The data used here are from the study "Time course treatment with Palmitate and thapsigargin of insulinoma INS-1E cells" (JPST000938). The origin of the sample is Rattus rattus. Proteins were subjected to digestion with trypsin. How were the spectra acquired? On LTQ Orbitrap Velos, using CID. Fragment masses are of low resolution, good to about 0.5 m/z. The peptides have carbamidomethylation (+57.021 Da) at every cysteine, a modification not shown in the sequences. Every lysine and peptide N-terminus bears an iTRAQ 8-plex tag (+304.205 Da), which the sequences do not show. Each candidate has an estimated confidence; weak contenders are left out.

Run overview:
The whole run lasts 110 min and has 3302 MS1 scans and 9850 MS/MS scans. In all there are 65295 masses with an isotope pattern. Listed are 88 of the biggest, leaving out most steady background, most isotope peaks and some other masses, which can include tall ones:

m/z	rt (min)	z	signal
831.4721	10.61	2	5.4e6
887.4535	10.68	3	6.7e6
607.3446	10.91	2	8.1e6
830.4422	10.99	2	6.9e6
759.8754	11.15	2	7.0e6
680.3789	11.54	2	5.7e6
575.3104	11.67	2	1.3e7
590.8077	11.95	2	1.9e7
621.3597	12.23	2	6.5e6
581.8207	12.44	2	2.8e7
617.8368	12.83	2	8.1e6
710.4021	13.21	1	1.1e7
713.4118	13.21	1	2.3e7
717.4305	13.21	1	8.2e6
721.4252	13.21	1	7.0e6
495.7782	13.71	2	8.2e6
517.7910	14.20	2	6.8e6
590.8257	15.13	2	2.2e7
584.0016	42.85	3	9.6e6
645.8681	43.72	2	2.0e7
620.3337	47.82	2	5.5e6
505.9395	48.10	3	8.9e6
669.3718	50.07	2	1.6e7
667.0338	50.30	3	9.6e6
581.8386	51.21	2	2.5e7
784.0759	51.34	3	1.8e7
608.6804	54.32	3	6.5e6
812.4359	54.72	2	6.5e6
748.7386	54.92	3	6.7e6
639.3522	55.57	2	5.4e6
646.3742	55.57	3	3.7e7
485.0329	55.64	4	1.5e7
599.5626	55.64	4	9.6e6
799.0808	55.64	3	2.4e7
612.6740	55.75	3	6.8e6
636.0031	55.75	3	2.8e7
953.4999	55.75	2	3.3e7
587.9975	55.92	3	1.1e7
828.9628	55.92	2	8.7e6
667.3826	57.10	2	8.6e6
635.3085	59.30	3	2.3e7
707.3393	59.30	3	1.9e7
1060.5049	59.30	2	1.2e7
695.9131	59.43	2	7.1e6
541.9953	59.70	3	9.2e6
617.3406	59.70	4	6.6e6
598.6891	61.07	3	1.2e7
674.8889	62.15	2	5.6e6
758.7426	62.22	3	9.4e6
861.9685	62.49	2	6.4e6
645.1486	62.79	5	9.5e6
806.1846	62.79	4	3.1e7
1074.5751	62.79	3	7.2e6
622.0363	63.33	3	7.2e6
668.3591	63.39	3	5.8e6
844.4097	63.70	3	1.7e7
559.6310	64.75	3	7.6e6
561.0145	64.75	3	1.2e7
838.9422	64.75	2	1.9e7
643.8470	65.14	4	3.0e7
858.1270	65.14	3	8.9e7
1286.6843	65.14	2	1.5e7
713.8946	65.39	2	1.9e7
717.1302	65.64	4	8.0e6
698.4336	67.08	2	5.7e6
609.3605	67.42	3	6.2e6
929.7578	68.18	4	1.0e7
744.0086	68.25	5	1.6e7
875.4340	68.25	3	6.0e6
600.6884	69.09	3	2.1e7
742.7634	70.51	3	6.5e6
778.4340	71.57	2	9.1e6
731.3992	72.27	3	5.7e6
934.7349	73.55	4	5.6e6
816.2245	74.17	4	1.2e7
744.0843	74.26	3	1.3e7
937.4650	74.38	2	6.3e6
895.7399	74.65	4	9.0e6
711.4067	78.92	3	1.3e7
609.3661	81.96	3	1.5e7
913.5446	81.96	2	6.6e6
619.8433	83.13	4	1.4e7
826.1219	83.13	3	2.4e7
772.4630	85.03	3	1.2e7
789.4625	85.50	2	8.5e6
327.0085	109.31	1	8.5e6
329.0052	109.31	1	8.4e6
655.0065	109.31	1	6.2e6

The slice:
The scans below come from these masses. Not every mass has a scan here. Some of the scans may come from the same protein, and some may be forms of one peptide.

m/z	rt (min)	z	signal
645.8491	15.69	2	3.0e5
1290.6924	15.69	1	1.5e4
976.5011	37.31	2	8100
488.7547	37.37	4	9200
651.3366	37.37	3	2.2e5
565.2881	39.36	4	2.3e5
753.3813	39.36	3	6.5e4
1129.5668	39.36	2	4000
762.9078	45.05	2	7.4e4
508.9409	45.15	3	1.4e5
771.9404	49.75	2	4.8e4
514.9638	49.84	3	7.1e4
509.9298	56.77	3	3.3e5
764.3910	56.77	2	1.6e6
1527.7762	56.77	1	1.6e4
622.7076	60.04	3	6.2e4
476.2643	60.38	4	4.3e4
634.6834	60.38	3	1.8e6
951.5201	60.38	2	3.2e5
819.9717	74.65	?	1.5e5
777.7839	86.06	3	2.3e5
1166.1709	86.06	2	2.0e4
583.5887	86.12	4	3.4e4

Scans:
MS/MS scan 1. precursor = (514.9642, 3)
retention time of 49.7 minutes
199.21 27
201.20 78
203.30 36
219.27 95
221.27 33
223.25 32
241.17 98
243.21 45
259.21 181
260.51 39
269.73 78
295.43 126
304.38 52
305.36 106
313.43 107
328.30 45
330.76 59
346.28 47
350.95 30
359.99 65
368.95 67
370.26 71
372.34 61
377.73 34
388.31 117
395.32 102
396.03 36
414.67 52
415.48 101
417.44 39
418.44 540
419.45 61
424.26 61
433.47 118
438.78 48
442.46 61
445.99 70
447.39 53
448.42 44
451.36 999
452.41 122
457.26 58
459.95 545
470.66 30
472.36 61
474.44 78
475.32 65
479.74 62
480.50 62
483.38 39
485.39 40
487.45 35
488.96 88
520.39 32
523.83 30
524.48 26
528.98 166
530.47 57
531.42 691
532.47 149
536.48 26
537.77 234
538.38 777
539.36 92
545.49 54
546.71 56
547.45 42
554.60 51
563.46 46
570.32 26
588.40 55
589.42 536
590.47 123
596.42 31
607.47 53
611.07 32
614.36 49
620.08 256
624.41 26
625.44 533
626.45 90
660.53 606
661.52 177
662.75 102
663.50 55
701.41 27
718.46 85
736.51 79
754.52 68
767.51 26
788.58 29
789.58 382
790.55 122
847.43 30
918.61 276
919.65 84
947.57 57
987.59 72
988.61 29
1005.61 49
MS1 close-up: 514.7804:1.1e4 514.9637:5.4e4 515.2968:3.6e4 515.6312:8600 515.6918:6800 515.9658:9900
Ranked matches: {"LLEEESSK": "very high, 99%"}
Peak assignments:
m/z 451.36: y1 +K
m/z 538.38: y2 +S
m/z 625.44: y3 +S
m/z 313.43: y3(2+)
m/z 754.52: y4 +E
m/z 418.44: b1 +L
m/z 531.42: b2 +L
m/z 660.53: b3 +E
m/z 789.58: b4 +E
m/z 395.32: b4(2+)
m/z 918.61: b5 +E
m/z 459.95: b5(2+)
m/z 1005.61: b6 +S
m/z 520.39: y2-H2O
m/z 607.47: y3-H2O
m/z 537.77: b7-H2O(2+)
m/z 433.47: y5-H2O(2+) or y1-H2O
m/z 419.45: b1 isotope
m/z 452.41: y1 isotope
m/z 532.47: b2 isotope
m/z 539.36: y2 isotope
m/z 626.45: y3 isotope
m/z 661.52: b3 isotope
m/z 790.55: b4 isotope
m/z 919.65: b5 isotope

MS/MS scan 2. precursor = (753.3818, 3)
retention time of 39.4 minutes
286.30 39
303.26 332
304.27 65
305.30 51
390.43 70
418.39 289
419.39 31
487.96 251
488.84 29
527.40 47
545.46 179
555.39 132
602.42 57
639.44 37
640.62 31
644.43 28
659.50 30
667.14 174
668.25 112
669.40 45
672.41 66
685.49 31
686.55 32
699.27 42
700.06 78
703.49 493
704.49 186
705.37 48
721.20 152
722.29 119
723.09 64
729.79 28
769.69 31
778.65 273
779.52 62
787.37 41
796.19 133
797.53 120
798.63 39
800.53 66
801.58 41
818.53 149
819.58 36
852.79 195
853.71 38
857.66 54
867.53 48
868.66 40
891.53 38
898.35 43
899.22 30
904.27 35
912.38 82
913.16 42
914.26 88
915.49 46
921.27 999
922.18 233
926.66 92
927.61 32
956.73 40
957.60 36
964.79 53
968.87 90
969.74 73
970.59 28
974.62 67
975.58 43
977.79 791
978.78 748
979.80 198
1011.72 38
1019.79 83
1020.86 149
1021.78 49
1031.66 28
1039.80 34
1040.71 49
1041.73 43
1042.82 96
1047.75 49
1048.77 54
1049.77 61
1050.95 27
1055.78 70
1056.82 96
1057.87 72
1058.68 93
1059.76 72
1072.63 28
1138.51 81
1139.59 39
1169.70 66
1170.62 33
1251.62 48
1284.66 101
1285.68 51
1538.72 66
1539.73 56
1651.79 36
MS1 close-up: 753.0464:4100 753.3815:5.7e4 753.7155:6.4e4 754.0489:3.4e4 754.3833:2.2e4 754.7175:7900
Ranked matches: {"IHIEENEDRDTGLEQR": "very high, 99%"}
Peak assignments:
m/z 303.26: y2 +QR
m/z 602.42: y5 +GLE
m/z 703.49: y6 +T
m/z 818.53: y7 +D
m/z 974.62: y8 +R
m/z 487.96: y8(2+)
m/z 667.14: y11(2+) +NED
m/z 796.19: y13(2+) +EE
m/z 852.79: y14(2+) +I
m/z 921.27: y15(2+) +H
m/z 418.39: b1 +I
m/z 555.39: b2 +H
m/z 797.53: b4 +IE
m/z 926.66: b5 +E
m/z 1040.71: b6 +N
m/z 1169.70: b7 +E
m/z 1284.66: b8 +D
m/z 721.20: b9(2+) +R
m/z 778.65: b10(2+) +D
m/z 857.66: b12(2+) +TG
m/z 914.26: b13(2+) +L
m/z 1042.82: b15(2+) +EQ
m/z 685.49: y6-H2O
m/z 800.53: y7-H2O
m/z 545.46: y4 or y9(2+)
m/z 419.39: b1 isotope
m/z 704.49: y6 isotope
m/z 798.63: b4 isotope
m/z 801.58: y7-H2O isotope
m/z 819.58: y7 isotope
m/z 927.61: b5 isotope
m/z 975.58: y8 isotope
m/z 1170.62: b7 isotope
m/z 1285.68: b8 isotope

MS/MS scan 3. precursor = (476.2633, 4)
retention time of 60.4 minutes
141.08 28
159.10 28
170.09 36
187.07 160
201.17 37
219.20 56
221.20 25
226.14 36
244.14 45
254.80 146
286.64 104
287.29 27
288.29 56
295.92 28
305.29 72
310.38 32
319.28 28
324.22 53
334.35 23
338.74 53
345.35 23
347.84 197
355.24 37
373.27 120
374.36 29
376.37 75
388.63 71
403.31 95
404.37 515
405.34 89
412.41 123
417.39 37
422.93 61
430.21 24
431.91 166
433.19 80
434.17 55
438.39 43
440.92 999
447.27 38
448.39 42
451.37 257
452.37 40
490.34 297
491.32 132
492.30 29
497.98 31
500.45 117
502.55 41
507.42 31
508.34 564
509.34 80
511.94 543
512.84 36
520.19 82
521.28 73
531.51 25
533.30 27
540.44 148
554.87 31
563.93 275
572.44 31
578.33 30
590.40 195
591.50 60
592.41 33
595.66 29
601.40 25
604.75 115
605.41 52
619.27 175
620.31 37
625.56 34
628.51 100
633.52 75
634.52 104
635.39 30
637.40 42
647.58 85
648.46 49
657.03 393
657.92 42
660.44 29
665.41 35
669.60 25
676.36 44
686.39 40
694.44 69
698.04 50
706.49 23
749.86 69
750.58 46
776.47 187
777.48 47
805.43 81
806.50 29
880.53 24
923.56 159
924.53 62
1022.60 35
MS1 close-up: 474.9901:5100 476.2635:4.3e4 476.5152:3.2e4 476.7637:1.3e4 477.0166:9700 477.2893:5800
Ranked matches: {"VSVGEFVGEGEGK": "very high, 99%"}
Peak assignments:
m/z 451.37: y1 +K
m/z 508.34: y2 +G
m/z 254.80: y2(2+)
m/z 637.40: y3 +E
m/z 694.44: y4 +G
m/z 347.84: y4(2+)
m/z 412.41: y5(2+) +E
m/z 880.53: y6 +G
m/z 440.92: y6(2+)
m/z 563.93: y8(2+) +FV
m/z 628.51: y9(2+) +E
m/z 657.03: y10(2+) +G
m/z 706.49: y11(2+) +V
m/z 404.37: b1 +V
m/z 590.40: b3 +SV
m/z 776.47: b5 +GE
m/z 923.56: b6 +F
m/z 1022.60: b7 +V
m/z 511.94: b7(2+)
m/z 540.44: b8(2+) +G
m/z 604.75: b9(2+) +E
m/z 805.43: y5-H2O
m/z 431.91: y6-H2O(2+)
m/z 572.44: b3-H2O
m/z 490.34: y7(2+) or y2-H2O
m/z 405.34: b1 isotope
m/z 452.37: y1 isotope
m/z 509.34: y2 isotope
m/z 591.50: b3 isotope
m/z 777.48: b5 isotope
m/z 924.53: b6 isotope

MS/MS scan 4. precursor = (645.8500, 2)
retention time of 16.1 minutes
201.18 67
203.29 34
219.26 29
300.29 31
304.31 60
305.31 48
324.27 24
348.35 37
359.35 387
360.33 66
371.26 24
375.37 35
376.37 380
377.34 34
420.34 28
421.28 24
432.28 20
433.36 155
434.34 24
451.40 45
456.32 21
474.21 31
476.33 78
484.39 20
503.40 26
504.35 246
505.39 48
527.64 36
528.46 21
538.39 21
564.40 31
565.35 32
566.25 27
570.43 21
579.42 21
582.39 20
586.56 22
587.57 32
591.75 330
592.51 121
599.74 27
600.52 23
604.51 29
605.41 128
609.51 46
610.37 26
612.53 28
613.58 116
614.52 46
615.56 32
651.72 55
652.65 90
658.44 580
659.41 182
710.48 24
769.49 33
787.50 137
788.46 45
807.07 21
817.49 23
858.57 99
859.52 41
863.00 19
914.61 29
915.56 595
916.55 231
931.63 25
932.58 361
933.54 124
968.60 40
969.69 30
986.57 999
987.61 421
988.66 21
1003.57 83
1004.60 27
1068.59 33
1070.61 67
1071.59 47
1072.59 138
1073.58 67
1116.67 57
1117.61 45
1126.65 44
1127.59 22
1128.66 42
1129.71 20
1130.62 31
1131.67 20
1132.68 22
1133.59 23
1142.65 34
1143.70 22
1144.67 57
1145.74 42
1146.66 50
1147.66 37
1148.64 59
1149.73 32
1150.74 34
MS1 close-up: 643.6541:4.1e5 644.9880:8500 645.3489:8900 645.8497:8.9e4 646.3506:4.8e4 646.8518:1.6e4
Ranked matches: {"AGAEPSDAIR": "very high, 99%"}
Peak assignments:
m/z 359.35: y3 +AIR
m/z 658.44: y6 +PSD
m/z 787.50: y7 +E
m/z 858.57: y8 +A
m/z 915.56: y9 +G
m/z 376.37: b1 +A
m/z 433.36: b2 +G
m/z 504.35: b3 +A
m/z 817.49: b6 +EPS
m/z 932.58: b7 +D
m/z 1003.57: b8 +A
m/z 1116.67: b9 +I
m/z 456.32: y4-H2O
m/z 769.49: y7-H2O
m/z 914.61: b7-H2O
m/z 348.35: a1
m/z 476.33: a3
m/z 605.41: a4
m/z 360.33: y3 isotope
m/z 377.34: b1 isotope
m/z 434.34: b2 isotope
m/z 505.39: b3 isotope
m/z 659.41: y6 isotope
m/z 788.46: y7 isotope
m/z 859.52: y8 isotope
m/z 916.55: y9 isotope
m/z 933.54: b7 isotope
m/z 1004.60: b8 isotope
m/z 1117.61: b9 isotope

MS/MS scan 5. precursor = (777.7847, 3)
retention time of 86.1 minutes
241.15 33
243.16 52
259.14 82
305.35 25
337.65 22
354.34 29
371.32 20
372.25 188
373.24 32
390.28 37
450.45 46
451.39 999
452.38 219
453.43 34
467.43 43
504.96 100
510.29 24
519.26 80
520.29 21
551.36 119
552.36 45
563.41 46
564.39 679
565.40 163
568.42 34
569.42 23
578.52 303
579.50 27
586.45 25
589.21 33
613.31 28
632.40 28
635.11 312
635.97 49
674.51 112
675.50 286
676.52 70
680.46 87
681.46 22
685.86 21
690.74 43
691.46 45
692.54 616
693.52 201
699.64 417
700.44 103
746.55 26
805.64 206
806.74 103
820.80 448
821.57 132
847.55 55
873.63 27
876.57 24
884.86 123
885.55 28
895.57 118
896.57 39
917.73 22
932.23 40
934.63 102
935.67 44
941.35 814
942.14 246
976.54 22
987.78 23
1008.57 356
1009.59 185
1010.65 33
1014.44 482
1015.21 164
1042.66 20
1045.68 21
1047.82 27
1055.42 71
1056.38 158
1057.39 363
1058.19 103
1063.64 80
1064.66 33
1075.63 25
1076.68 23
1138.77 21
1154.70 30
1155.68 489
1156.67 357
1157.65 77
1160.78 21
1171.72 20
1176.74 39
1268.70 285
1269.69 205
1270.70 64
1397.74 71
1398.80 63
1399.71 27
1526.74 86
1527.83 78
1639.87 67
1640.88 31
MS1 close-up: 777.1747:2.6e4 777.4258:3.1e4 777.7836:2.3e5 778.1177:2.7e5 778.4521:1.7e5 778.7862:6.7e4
Ranked matches: {"FVETNLFLEEIQIK": "very high, 99%"}
Peak assignments:
m/z 451.39: y1 +K
m/z 564.39: y2 +I
m/z 692.54: y3 +Q
m/z 805.64: y4 +I
m/z 934.63: y5 +E
m/z 1063.64: y6 +E
m/z 1176.74: y7 +L
m/z 551.36: b2 +FV
m/z 680.46: b3 +E
m/z 895.57: b5 +TN
m/z 1008.57: b6 +L
m/z 504.96: b6(2+)
m/z 1155.68: b7 +F
m/z 578.52: b7(2+)
m/z 1268.70: b8 +L
m/z 635.11: b8(2+)
m/z 1397.74: b9 +E
m/z 699.64: b9(2+)
m/z 1526.74: b10 +E
m/z 1639.87: b11 +I
m/z 820.80: b11(2+)
m/z 884.86: b12(2+) +Q
m/z 941.35: b13(2+) +I
m/z 674.51: y3-H2O
m/z 675.50: y3-NH3
m/z 1045.68: y6-H2O
m/z 552.36: b2 isotope
m/z 565.40: y2 isotope
m/z 676.52: y3-NH3 isotope
m/z 681.46: b3 isotope
m/z 693.52: y3 isotope
m/z 806.74: y4 isotope
m/z 896.57: b5 isotope
m/z 935.67: y5 isotope
m/z 1009.59: b6 isotope
m/z 1064.66: y6 isotope
m/z 1156.67: b7 isotope
m/z 1269.69: b8 isotope
m/z 1398.80: b9 isotope
m/z 1527.83: b10 isotope
m/z 1640.88: b11 isotope

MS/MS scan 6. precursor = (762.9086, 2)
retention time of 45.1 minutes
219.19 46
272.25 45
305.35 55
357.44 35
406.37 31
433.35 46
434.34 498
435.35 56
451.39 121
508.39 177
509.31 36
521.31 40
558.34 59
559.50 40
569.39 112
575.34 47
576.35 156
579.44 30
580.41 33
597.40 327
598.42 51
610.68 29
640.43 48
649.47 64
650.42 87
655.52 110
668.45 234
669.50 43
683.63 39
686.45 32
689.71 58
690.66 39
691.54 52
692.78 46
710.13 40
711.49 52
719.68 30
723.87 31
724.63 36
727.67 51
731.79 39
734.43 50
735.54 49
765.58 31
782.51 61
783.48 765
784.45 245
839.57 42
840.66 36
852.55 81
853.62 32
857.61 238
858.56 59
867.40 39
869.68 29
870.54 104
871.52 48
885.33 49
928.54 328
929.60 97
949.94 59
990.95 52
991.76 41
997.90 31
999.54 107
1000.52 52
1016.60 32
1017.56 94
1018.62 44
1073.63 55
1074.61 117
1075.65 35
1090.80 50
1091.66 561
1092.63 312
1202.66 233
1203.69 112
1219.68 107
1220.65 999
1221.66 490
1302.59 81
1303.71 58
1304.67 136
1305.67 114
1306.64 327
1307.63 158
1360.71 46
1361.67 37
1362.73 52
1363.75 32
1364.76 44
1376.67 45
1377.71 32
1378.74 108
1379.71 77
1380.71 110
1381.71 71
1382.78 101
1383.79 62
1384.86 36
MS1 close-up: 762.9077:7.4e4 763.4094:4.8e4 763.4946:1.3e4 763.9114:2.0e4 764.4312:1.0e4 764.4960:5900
Ranked matches: {"EYADSFGK": "very high, 99%"}
Peak assignments:
m/z 451.39: y1 +K
m/z 508.39: y2 +G
m/z 655.52: y3 +F
m/z 857.61: y5 +DS
m/z 928.54: y6 +A
m/z 1091.66: y7 +Y
m/z 434.34: b1 +E
m/z 597.40: b2 +Y
m/z 668.45: b3 +A
m/z 783.48: b4 +D
m/z 870.54: b5 +S
m/z 1017.56: b6 +F
m/z 1074.61: b7 +G
m/z 433.35: y1-H2O
m/z 839.57: y5-H2O
m/z 1073.63: y7-H2O
m/z 579.44: b2-H2O
m/z 650.42: b3-H2O
m/z 852.55: b5-H2O
m/z 999.54: b6-H2O
m/z 406.37: a1
m/z 569.39: a2
m/z 640.43: a3
m/z 435.35: b1 isotope
m/z 509.31: y2 isotope
m/z 598.42: b2 isotope
m/z 669.50: b3 isotope
m/z 784.45: b4 isotope
m/z 853.62: b5-H2O isotope
m/z 858.56: y5 isotope
m/z 871.52: b5 isotope
m/z 929.60: y6 isotope
m/z 1000.52: b6-H2O isotope
m/z 1018.62: b6 isotope
m/z 1075.65: b7 isotope
m/z 1092.63: y7 isotope

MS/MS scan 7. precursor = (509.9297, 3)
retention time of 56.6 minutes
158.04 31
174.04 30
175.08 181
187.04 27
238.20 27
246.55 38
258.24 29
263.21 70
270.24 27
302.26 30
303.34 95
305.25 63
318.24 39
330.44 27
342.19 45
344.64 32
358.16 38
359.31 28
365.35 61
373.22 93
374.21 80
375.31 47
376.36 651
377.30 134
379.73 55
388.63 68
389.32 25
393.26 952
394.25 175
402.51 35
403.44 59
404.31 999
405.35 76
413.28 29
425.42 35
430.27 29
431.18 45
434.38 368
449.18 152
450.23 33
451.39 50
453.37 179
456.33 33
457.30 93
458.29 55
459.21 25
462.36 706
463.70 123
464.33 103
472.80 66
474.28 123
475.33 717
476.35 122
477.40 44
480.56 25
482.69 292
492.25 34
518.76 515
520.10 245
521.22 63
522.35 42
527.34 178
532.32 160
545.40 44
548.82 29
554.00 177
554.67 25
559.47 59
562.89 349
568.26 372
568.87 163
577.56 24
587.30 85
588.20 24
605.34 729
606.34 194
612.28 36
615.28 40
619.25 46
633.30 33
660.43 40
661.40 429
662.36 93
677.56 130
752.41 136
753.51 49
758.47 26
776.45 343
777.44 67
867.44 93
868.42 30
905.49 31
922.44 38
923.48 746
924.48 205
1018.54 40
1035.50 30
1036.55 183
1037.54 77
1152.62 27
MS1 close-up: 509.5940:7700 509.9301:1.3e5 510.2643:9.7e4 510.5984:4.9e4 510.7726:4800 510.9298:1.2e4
Ranked matches: {"VAGEDM(+15.99)LVW(+31.99)R": "high, 90%"}
Peak assignments:
m/z 175.08: y1 +R
m/z 393.26: y2 +W(+31.99)
m/z 492.25: y3 +V
m/z 605.34: y4 +L
m/z 303.34: y4(2+)
m/z 752.41: y5 +M(+15.99)
m/z 867.44: y6 +D
m/z 434.38: y6(2+)
m/z 527.34: y8(2+) +GE
m/z 562.89: y9(2+) +A
m/z 404.31: b1 +V
m/z 475.33: b2 +A
m/z 532.32: b3 +G
m/z 661.40: b4 +E
m/z 776.45: b5 +D
m/z 923.48: b6 +M(+15.99)
m/z 462.36: b6(2+)
m/z 1036.55: b7 +L
m/z 518.76: b7(2+)
m/z 568.26: b8(2+) +V
m/z 677.56: b9(2+) +W(+31.99)
m/z 474.28: y3-H2O
m/z 587.30: y4-H2O
m/z 1035.50: y8-H2O
m/z 554.00: y9-H2O(2+)
m/z 457.30: b2-H2O
m/z 905.49: b6-H2O
m/z 453.37: b6-H2O(2+)
m/z 1018.54: b7-H2O
m/z 376.36: a1
m/z 394.25: y2 isotope
m/z 405.35: b1 isotope
m/z 476.35: b2 isotope
m/z 588.20: y4-H2O isotope
m/z 606.34: y4 isotope
m/z 662.36: b4 isotope
m/z 753.51: y5 isotope
m/z 777.44: b5 isotope
m/z 868.42: y6 isotope
m/z 924.48: b6 isotope
m/z 1037.54: b7 isotope

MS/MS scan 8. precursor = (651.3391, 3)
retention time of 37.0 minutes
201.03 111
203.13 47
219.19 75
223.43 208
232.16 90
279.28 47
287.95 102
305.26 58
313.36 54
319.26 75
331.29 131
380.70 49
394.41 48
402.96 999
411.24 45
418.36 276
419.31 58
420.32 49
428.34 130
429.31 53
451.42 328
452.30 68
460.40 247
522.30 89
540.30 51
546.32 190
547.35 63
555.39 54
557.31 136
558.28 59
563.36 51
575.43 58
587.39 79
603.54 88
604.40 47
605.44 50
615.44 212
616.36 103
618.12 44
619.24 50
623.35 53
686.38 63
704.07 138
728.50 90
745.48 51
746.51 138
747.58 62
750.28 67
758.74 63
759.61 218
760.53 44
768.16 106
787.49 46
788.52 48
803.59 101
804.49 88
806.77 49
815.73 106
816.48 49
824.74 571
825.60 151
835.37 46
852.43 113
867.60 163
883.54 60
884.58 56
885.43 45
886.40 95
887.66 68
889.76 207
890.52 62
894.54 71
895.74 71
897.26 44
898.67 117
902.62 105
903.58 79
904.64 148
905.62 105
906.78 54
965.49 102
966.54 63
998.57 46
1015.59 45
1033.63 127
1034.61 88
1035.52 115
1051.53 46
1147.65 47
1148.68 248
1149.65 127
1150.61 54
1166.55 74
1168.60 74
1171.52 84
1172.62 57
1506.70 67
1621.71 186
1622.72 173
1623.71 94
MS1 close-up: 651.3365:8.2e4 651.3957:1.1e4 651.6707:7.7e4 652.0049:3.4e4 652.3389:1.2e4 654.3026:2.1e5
Ranked matches: {"LQSIGTEN(+0.98)TEENRR": "high, 90%", "LQSIGTENTEEN(+0.98)RR": "very low, 10%"}
Peak assignments for the leading candidate:
m/z 331.29: y2 +RR
m/z 223.43: y3(2+) +N
m/z 287.95: y4(2+) +E
m/z 804.49: y6 +TE
m/z 460.40: y7(2+) +N(+0.98)
m/z 704.07: y12(2+)
m/z 768.16: y13(2+) +Q
m/z 418.36: b1 +L
m/z 546.32: b2 +Q
m/z 746.51: b4 +SI
m/z 803.59: b5 +G
m/z 904.64: b6 +T
m/z 1033.63: b7 +E
m/z 1148.68: b8 +N(+0.98)
m/z 1621.71: b12
m/z 889.76: b13(2+) +R
m/z 313.36: y2-H2O
m/z 428.34: y3-NH3
m/z 557.31: y4-NH3
m/z 686.38: y5-NH3
m/z 787.49: y6-NH3
m/z 451.42: y7-H2O(2+)
m/z 615.44: b3-H2O
m/z 728.50: b4-H2O
m/z 887.66: b6-NH3
m/z 1015.59: b7-H2O
m/z 745.48: b11-H2O(2+)
m/z 605.44: a3
m/z 402.96: y10(3+) or y6(2+)
m/z 419.31: b1 isotope
m/z 547.35: b2 isotope
m/z 558.28: y4-NH3 isotope
m/z 616.36: b3-H2O isotope
m/z 747.58: b4 isotope
m/z 905.62: b6 isotope
m/z 1034.61: b7 isotope
m/z 1622.72: b12 isotope

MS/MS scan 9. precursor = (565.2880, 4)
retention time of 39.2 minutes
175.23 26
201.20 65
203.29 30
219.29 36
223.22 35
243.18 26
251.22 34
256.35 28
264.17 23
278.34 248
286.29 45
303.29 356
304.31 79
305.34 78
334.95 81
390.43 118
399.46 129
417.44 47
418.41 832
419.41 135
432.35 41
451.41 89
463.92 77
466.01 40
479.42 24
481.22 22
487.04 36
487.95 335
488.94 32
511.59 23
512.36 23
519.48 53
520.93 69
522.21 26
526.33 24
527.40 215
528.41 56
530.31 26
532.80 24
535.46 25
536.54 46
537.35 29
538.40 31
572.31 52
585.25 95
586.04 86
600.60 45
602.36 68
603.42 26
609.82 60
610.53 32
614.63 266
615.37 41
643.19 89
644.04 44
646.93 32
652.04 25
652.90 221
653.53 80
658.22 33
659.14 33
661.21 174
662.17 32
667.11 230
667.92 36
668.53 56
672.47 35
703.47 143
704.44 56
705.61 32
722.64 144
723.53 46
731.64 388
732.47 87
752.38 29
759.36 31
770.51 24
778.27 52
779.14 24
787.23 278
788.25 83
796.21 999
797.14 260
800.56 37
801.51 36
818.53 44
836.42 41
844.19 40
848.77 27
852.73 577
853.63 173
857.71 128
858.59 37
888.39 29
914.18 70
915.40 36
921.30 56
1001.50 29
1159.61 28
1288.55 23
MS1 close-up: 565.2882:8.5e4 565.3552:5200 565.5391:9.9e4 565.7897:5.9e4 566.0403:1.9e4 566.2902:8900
Same neutral mass as scan 2, in a different charge state and at about the same time. The peaks in common include scan 2's y2, y5, y6, y7, y8(2+), y11(2+), y13(2+) and y14(2+).
Ranked matches: {"IHIEENEDRDTGLEQR": "very high, 99%"}
Peak assignments:
m/z 175.23: y1 +R
m/z 303.29: y2 +Q
m/z 432.35: y3 +E
m/z 602.36: y5 +GL
m/z 703.47: y6 +T
m/z 818.53: y7 +D
m/z 487.95: y8(2+) +R
m/z 667.11: y11(2+) +NED
m/z 731.64: y12(2+) +E
m/z 796.21: y13(2+) +E
m/z 852.73: y14(2+) +I
m/z 614.63: y15(3+) +H
m/z 418.41: b1 +I
m/z 278.34: b2(2+) +H
m/z 668.53: b3 +I
m/z 334.95: b3(2+)
m/z 399.46: b4(2+) +E
m/z 643.19: b8(2+)
m/z 857.71: b12(2+)
m/z 914.18: b13(2+) +L
m/z 652.90: b14(3+) +E
m/z 722.64: y12-H2O(2+)
m/z 390.43: a1
m/z 527.40: a2 or y4-H2O
m/z 585.25: b7(2+) or y5-NH3
m/z 419.41: b1 isotope
m/z 603.42: y5 isotope
m/z 704.44: y6 isotope

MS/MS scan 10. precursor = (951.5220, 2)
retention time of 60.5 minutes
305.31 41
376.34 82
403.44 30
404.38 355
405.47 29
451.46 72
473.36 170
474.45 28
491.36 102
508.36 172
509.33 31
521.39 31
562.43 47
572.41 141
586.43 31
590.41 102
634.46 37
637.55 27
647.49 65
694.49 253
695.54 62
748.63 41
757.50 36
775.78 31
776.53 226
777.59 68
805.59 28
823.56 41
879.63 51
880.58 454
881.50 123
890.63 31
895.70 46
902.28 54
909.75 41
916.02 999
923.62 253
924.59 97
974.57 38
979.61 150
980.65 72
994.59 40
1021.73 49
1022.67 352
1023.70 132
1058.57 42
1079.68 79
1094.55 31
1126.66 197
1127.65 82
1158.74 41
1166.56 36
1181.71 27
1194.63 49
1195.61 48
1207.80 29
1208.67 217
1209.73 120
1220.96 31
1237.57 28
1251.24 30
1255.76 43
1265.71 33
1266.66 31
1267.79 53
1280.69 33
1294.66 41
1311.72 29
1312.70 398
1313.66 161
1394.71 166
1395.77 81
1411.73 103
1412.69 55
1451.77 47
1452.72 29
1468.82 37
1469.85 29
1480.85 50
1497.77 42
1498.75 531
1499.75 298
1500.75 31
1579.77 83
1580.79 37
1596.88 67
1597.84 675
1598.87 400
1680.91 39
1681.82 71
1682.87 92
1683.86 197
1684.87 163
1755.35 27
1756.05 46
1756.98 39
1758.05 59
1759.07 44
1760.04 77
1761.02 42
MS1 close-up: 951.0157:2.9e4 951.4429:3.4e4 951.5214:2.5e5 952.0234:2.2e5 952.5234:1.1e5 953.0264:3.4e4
Same neutral mass as scan 3, at another charge and at about the same time. The peaks in common include that scan's b5, b6, b7, y1, y2, y3, y4 and y6.
Ranked matches: {"VSVGEFVGEGEGK": "very high, 99%"}
Peak assignments:
m/z 451.46: y1 +K
m/z 508.36: y2 +G
m/z 637.55: y3 +E
m/z 694.49: y4 +G
m/z 823.56: y5 +E
m/z 880.58: y6 +G
m/z 979.61: y7 +V
m/z 1126.66: y8 +F
m/z 1255.76: y9 +E
m/z 1312.70: y10 +G
m/z 1411.73: y11 +V
m/z 1498.75: y12 +S
m/z 404.38: b1 +V
m/z 491.36: b2 +S
m/z 590.41: b3 +V
m/z 647.49: b4 +G
m/z 776.53: b5 +E
m/z 923.62: b6 +F
m/z 1022.67: b7 +V
m/z 1079.68: b8 +G
m/z 1208.67: b9 +E
m/z 1265.71: b10 +G
m/z 1394.71: b11 +E
m/z 1451.77: b12 +G
m/z 805.59: y5-H2O
m/z 1294.66: y10-H2O
m/z 1480.85: y12-H2O
m/z 473.36: b2-H2O
m/z 572.41: b3-H2O
m/z 376.34: a1
m/z 562.43: a3
m/z 405.47: b1 isotope
m/z 474.45: b2-H2O isotope
m/z 509.33: y2 isotope
m/z 695.54: y4 isotope
m/z 777.59: b5 isotope
m/z 881.50: y6 isotope
m/z 924.59: b6 isotope
m/z 980.65: y7 isotope
m/z 1023.70: b7 isotope
m/z 1127.65: y8 isotope
m/z 1209.73: b9 isotope
m/z 1266.66: b10 isotope
m/z 1313.66: y10 isotope
m/z 1395.77: b11 isotope
m/z 1412.69: y11 isotope
m/z 1452.72: b12 isotope
m/z 1499.75: y12 isotope

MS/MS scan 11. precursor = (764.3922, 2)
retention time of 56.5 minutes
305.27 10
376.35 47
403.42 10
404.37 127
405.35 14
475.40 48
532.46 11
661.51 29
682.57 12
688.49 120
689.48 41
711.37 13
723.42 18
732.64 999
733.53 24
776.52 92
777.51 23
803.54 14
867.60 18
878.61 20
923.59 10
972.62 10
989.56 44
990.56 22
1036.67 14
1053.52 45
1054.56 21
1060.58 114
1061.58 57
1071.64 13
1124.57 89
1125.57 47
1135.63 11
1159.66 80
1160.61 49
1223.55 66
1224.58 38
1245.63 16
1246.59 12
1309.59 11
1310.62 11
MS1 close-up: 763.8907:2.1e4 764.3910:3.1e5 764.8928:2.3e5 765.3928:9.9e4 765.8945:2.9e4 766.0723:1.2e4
Same neutral mass as scan 7, at another charge and at about the same time. Shared peaks include scan 7's b1, b2, b3, b4 and b5.
Ranked matches: {"VAGEDM(+15.99)LVW(+31.99)R": "high, 90%"}
Peak assignments:
m/z 1053.52: y8
m/z 1124.57: y9 +A
m/z 404.37: b1 +V
m/z 475.40: b2 +A
m/z 532.46: b3 +G
m/z 661.51: b4 +E
m/z 776.52: b5 +D
m/z 1135.63: b8 +M(+15.99)LV
m/z 376.35: a1
m/z 405.35: b1 isotope
m/z 777.51: b5 isotope
m/z 1054.56: y8 isotope
m/z 1125.57: y9 isotope

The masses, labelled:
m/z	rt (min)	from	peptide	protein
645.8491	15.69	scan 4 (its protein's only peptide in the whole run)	AGAEPSDAIR	Trip13 (rests on one peptide)
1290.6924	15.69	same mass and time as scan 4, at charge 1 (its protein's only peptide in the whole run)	AGAEPSDAIR	Trip13 (rests on one peptide)
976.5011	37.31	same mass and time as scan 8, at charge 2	LQSIGTEN(+0.98)TEENRR (site uncertain)	Aldoa
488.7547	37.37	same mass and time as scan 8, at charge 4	LQSIGTEN(+0.98)TEENRR (site uncertain)	Aldoa
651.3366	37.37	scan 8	LQSIGTEN(+0.98)TEENRR (site uncertain)	Aldoa
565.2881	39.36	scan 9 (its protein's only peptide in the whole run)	IHIEENEDRDTGLEQR	Ttc17 (rests on one peptide)
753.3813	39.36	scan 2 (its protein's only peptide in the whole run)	IHIEENEDRDTGLEQR	Ttc17 (rests on one peptide)
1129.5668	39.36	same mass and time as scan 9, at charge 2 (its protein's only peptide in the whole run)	IHIEENEDRDTGLEQR	Ttc17 (rests on one peptide)
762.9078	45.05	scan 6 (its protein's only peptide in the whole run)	EYADSFGK	Pcyt2 (rests on one peptide)
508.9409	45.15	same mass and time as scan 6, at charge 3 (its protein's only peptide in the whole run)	EYADSFGK	Pcyt2 (rests on one peptide)
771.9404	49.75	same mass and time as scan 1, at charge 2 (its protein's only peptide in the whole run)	LLEEESSK	Swap70 (rests on one peptide)
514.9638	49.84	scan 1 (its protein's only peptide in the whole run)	LLEEESSK	Swap70 (rests on one peptide)
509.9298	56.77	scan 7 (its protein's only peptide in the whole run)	VAGEDM(+15.99)LVW(+31.99)R	Lemd2 (rests on one peptide)
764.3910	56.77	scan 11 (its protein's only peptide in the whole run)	VAGEDM(+15.99)LVW(+31.99)R	Lemd2 (rests on one peptide)
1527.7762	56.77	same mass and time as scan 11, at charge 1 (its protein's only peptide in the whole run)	VAGEDM(+15.99)LVW(+31.99)R	Lemd2 (rests on one peptide)
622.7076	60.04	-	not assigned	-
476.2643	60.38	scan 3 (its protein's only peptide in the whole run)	VSVGEFVGEGEGK	Stau1 (rests on one peptide)
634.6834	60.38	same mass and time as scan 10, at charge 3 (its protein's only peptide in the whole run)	VSVGEFVGEGEGK	Stau1 (rests on one peptide)
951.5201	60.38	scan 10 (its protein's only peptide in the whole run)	VSVGEFVGEGEGK	Stau1 (rests on one peptide)
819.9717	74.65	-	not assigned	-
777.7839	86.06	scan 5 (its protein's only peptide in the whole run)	FVETNLFLEEIQIK	Scyl1 (rests on one peptide)
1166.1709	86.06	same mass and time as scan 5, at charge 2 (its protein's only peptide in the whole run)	FVETNLFLEEIQIK	Scyl1 (rests on one peptide)
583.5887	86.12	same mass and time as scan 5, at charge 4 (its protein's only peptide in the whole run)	FVETNLFLEEIQIK	Scyl1 (rests on one peptide)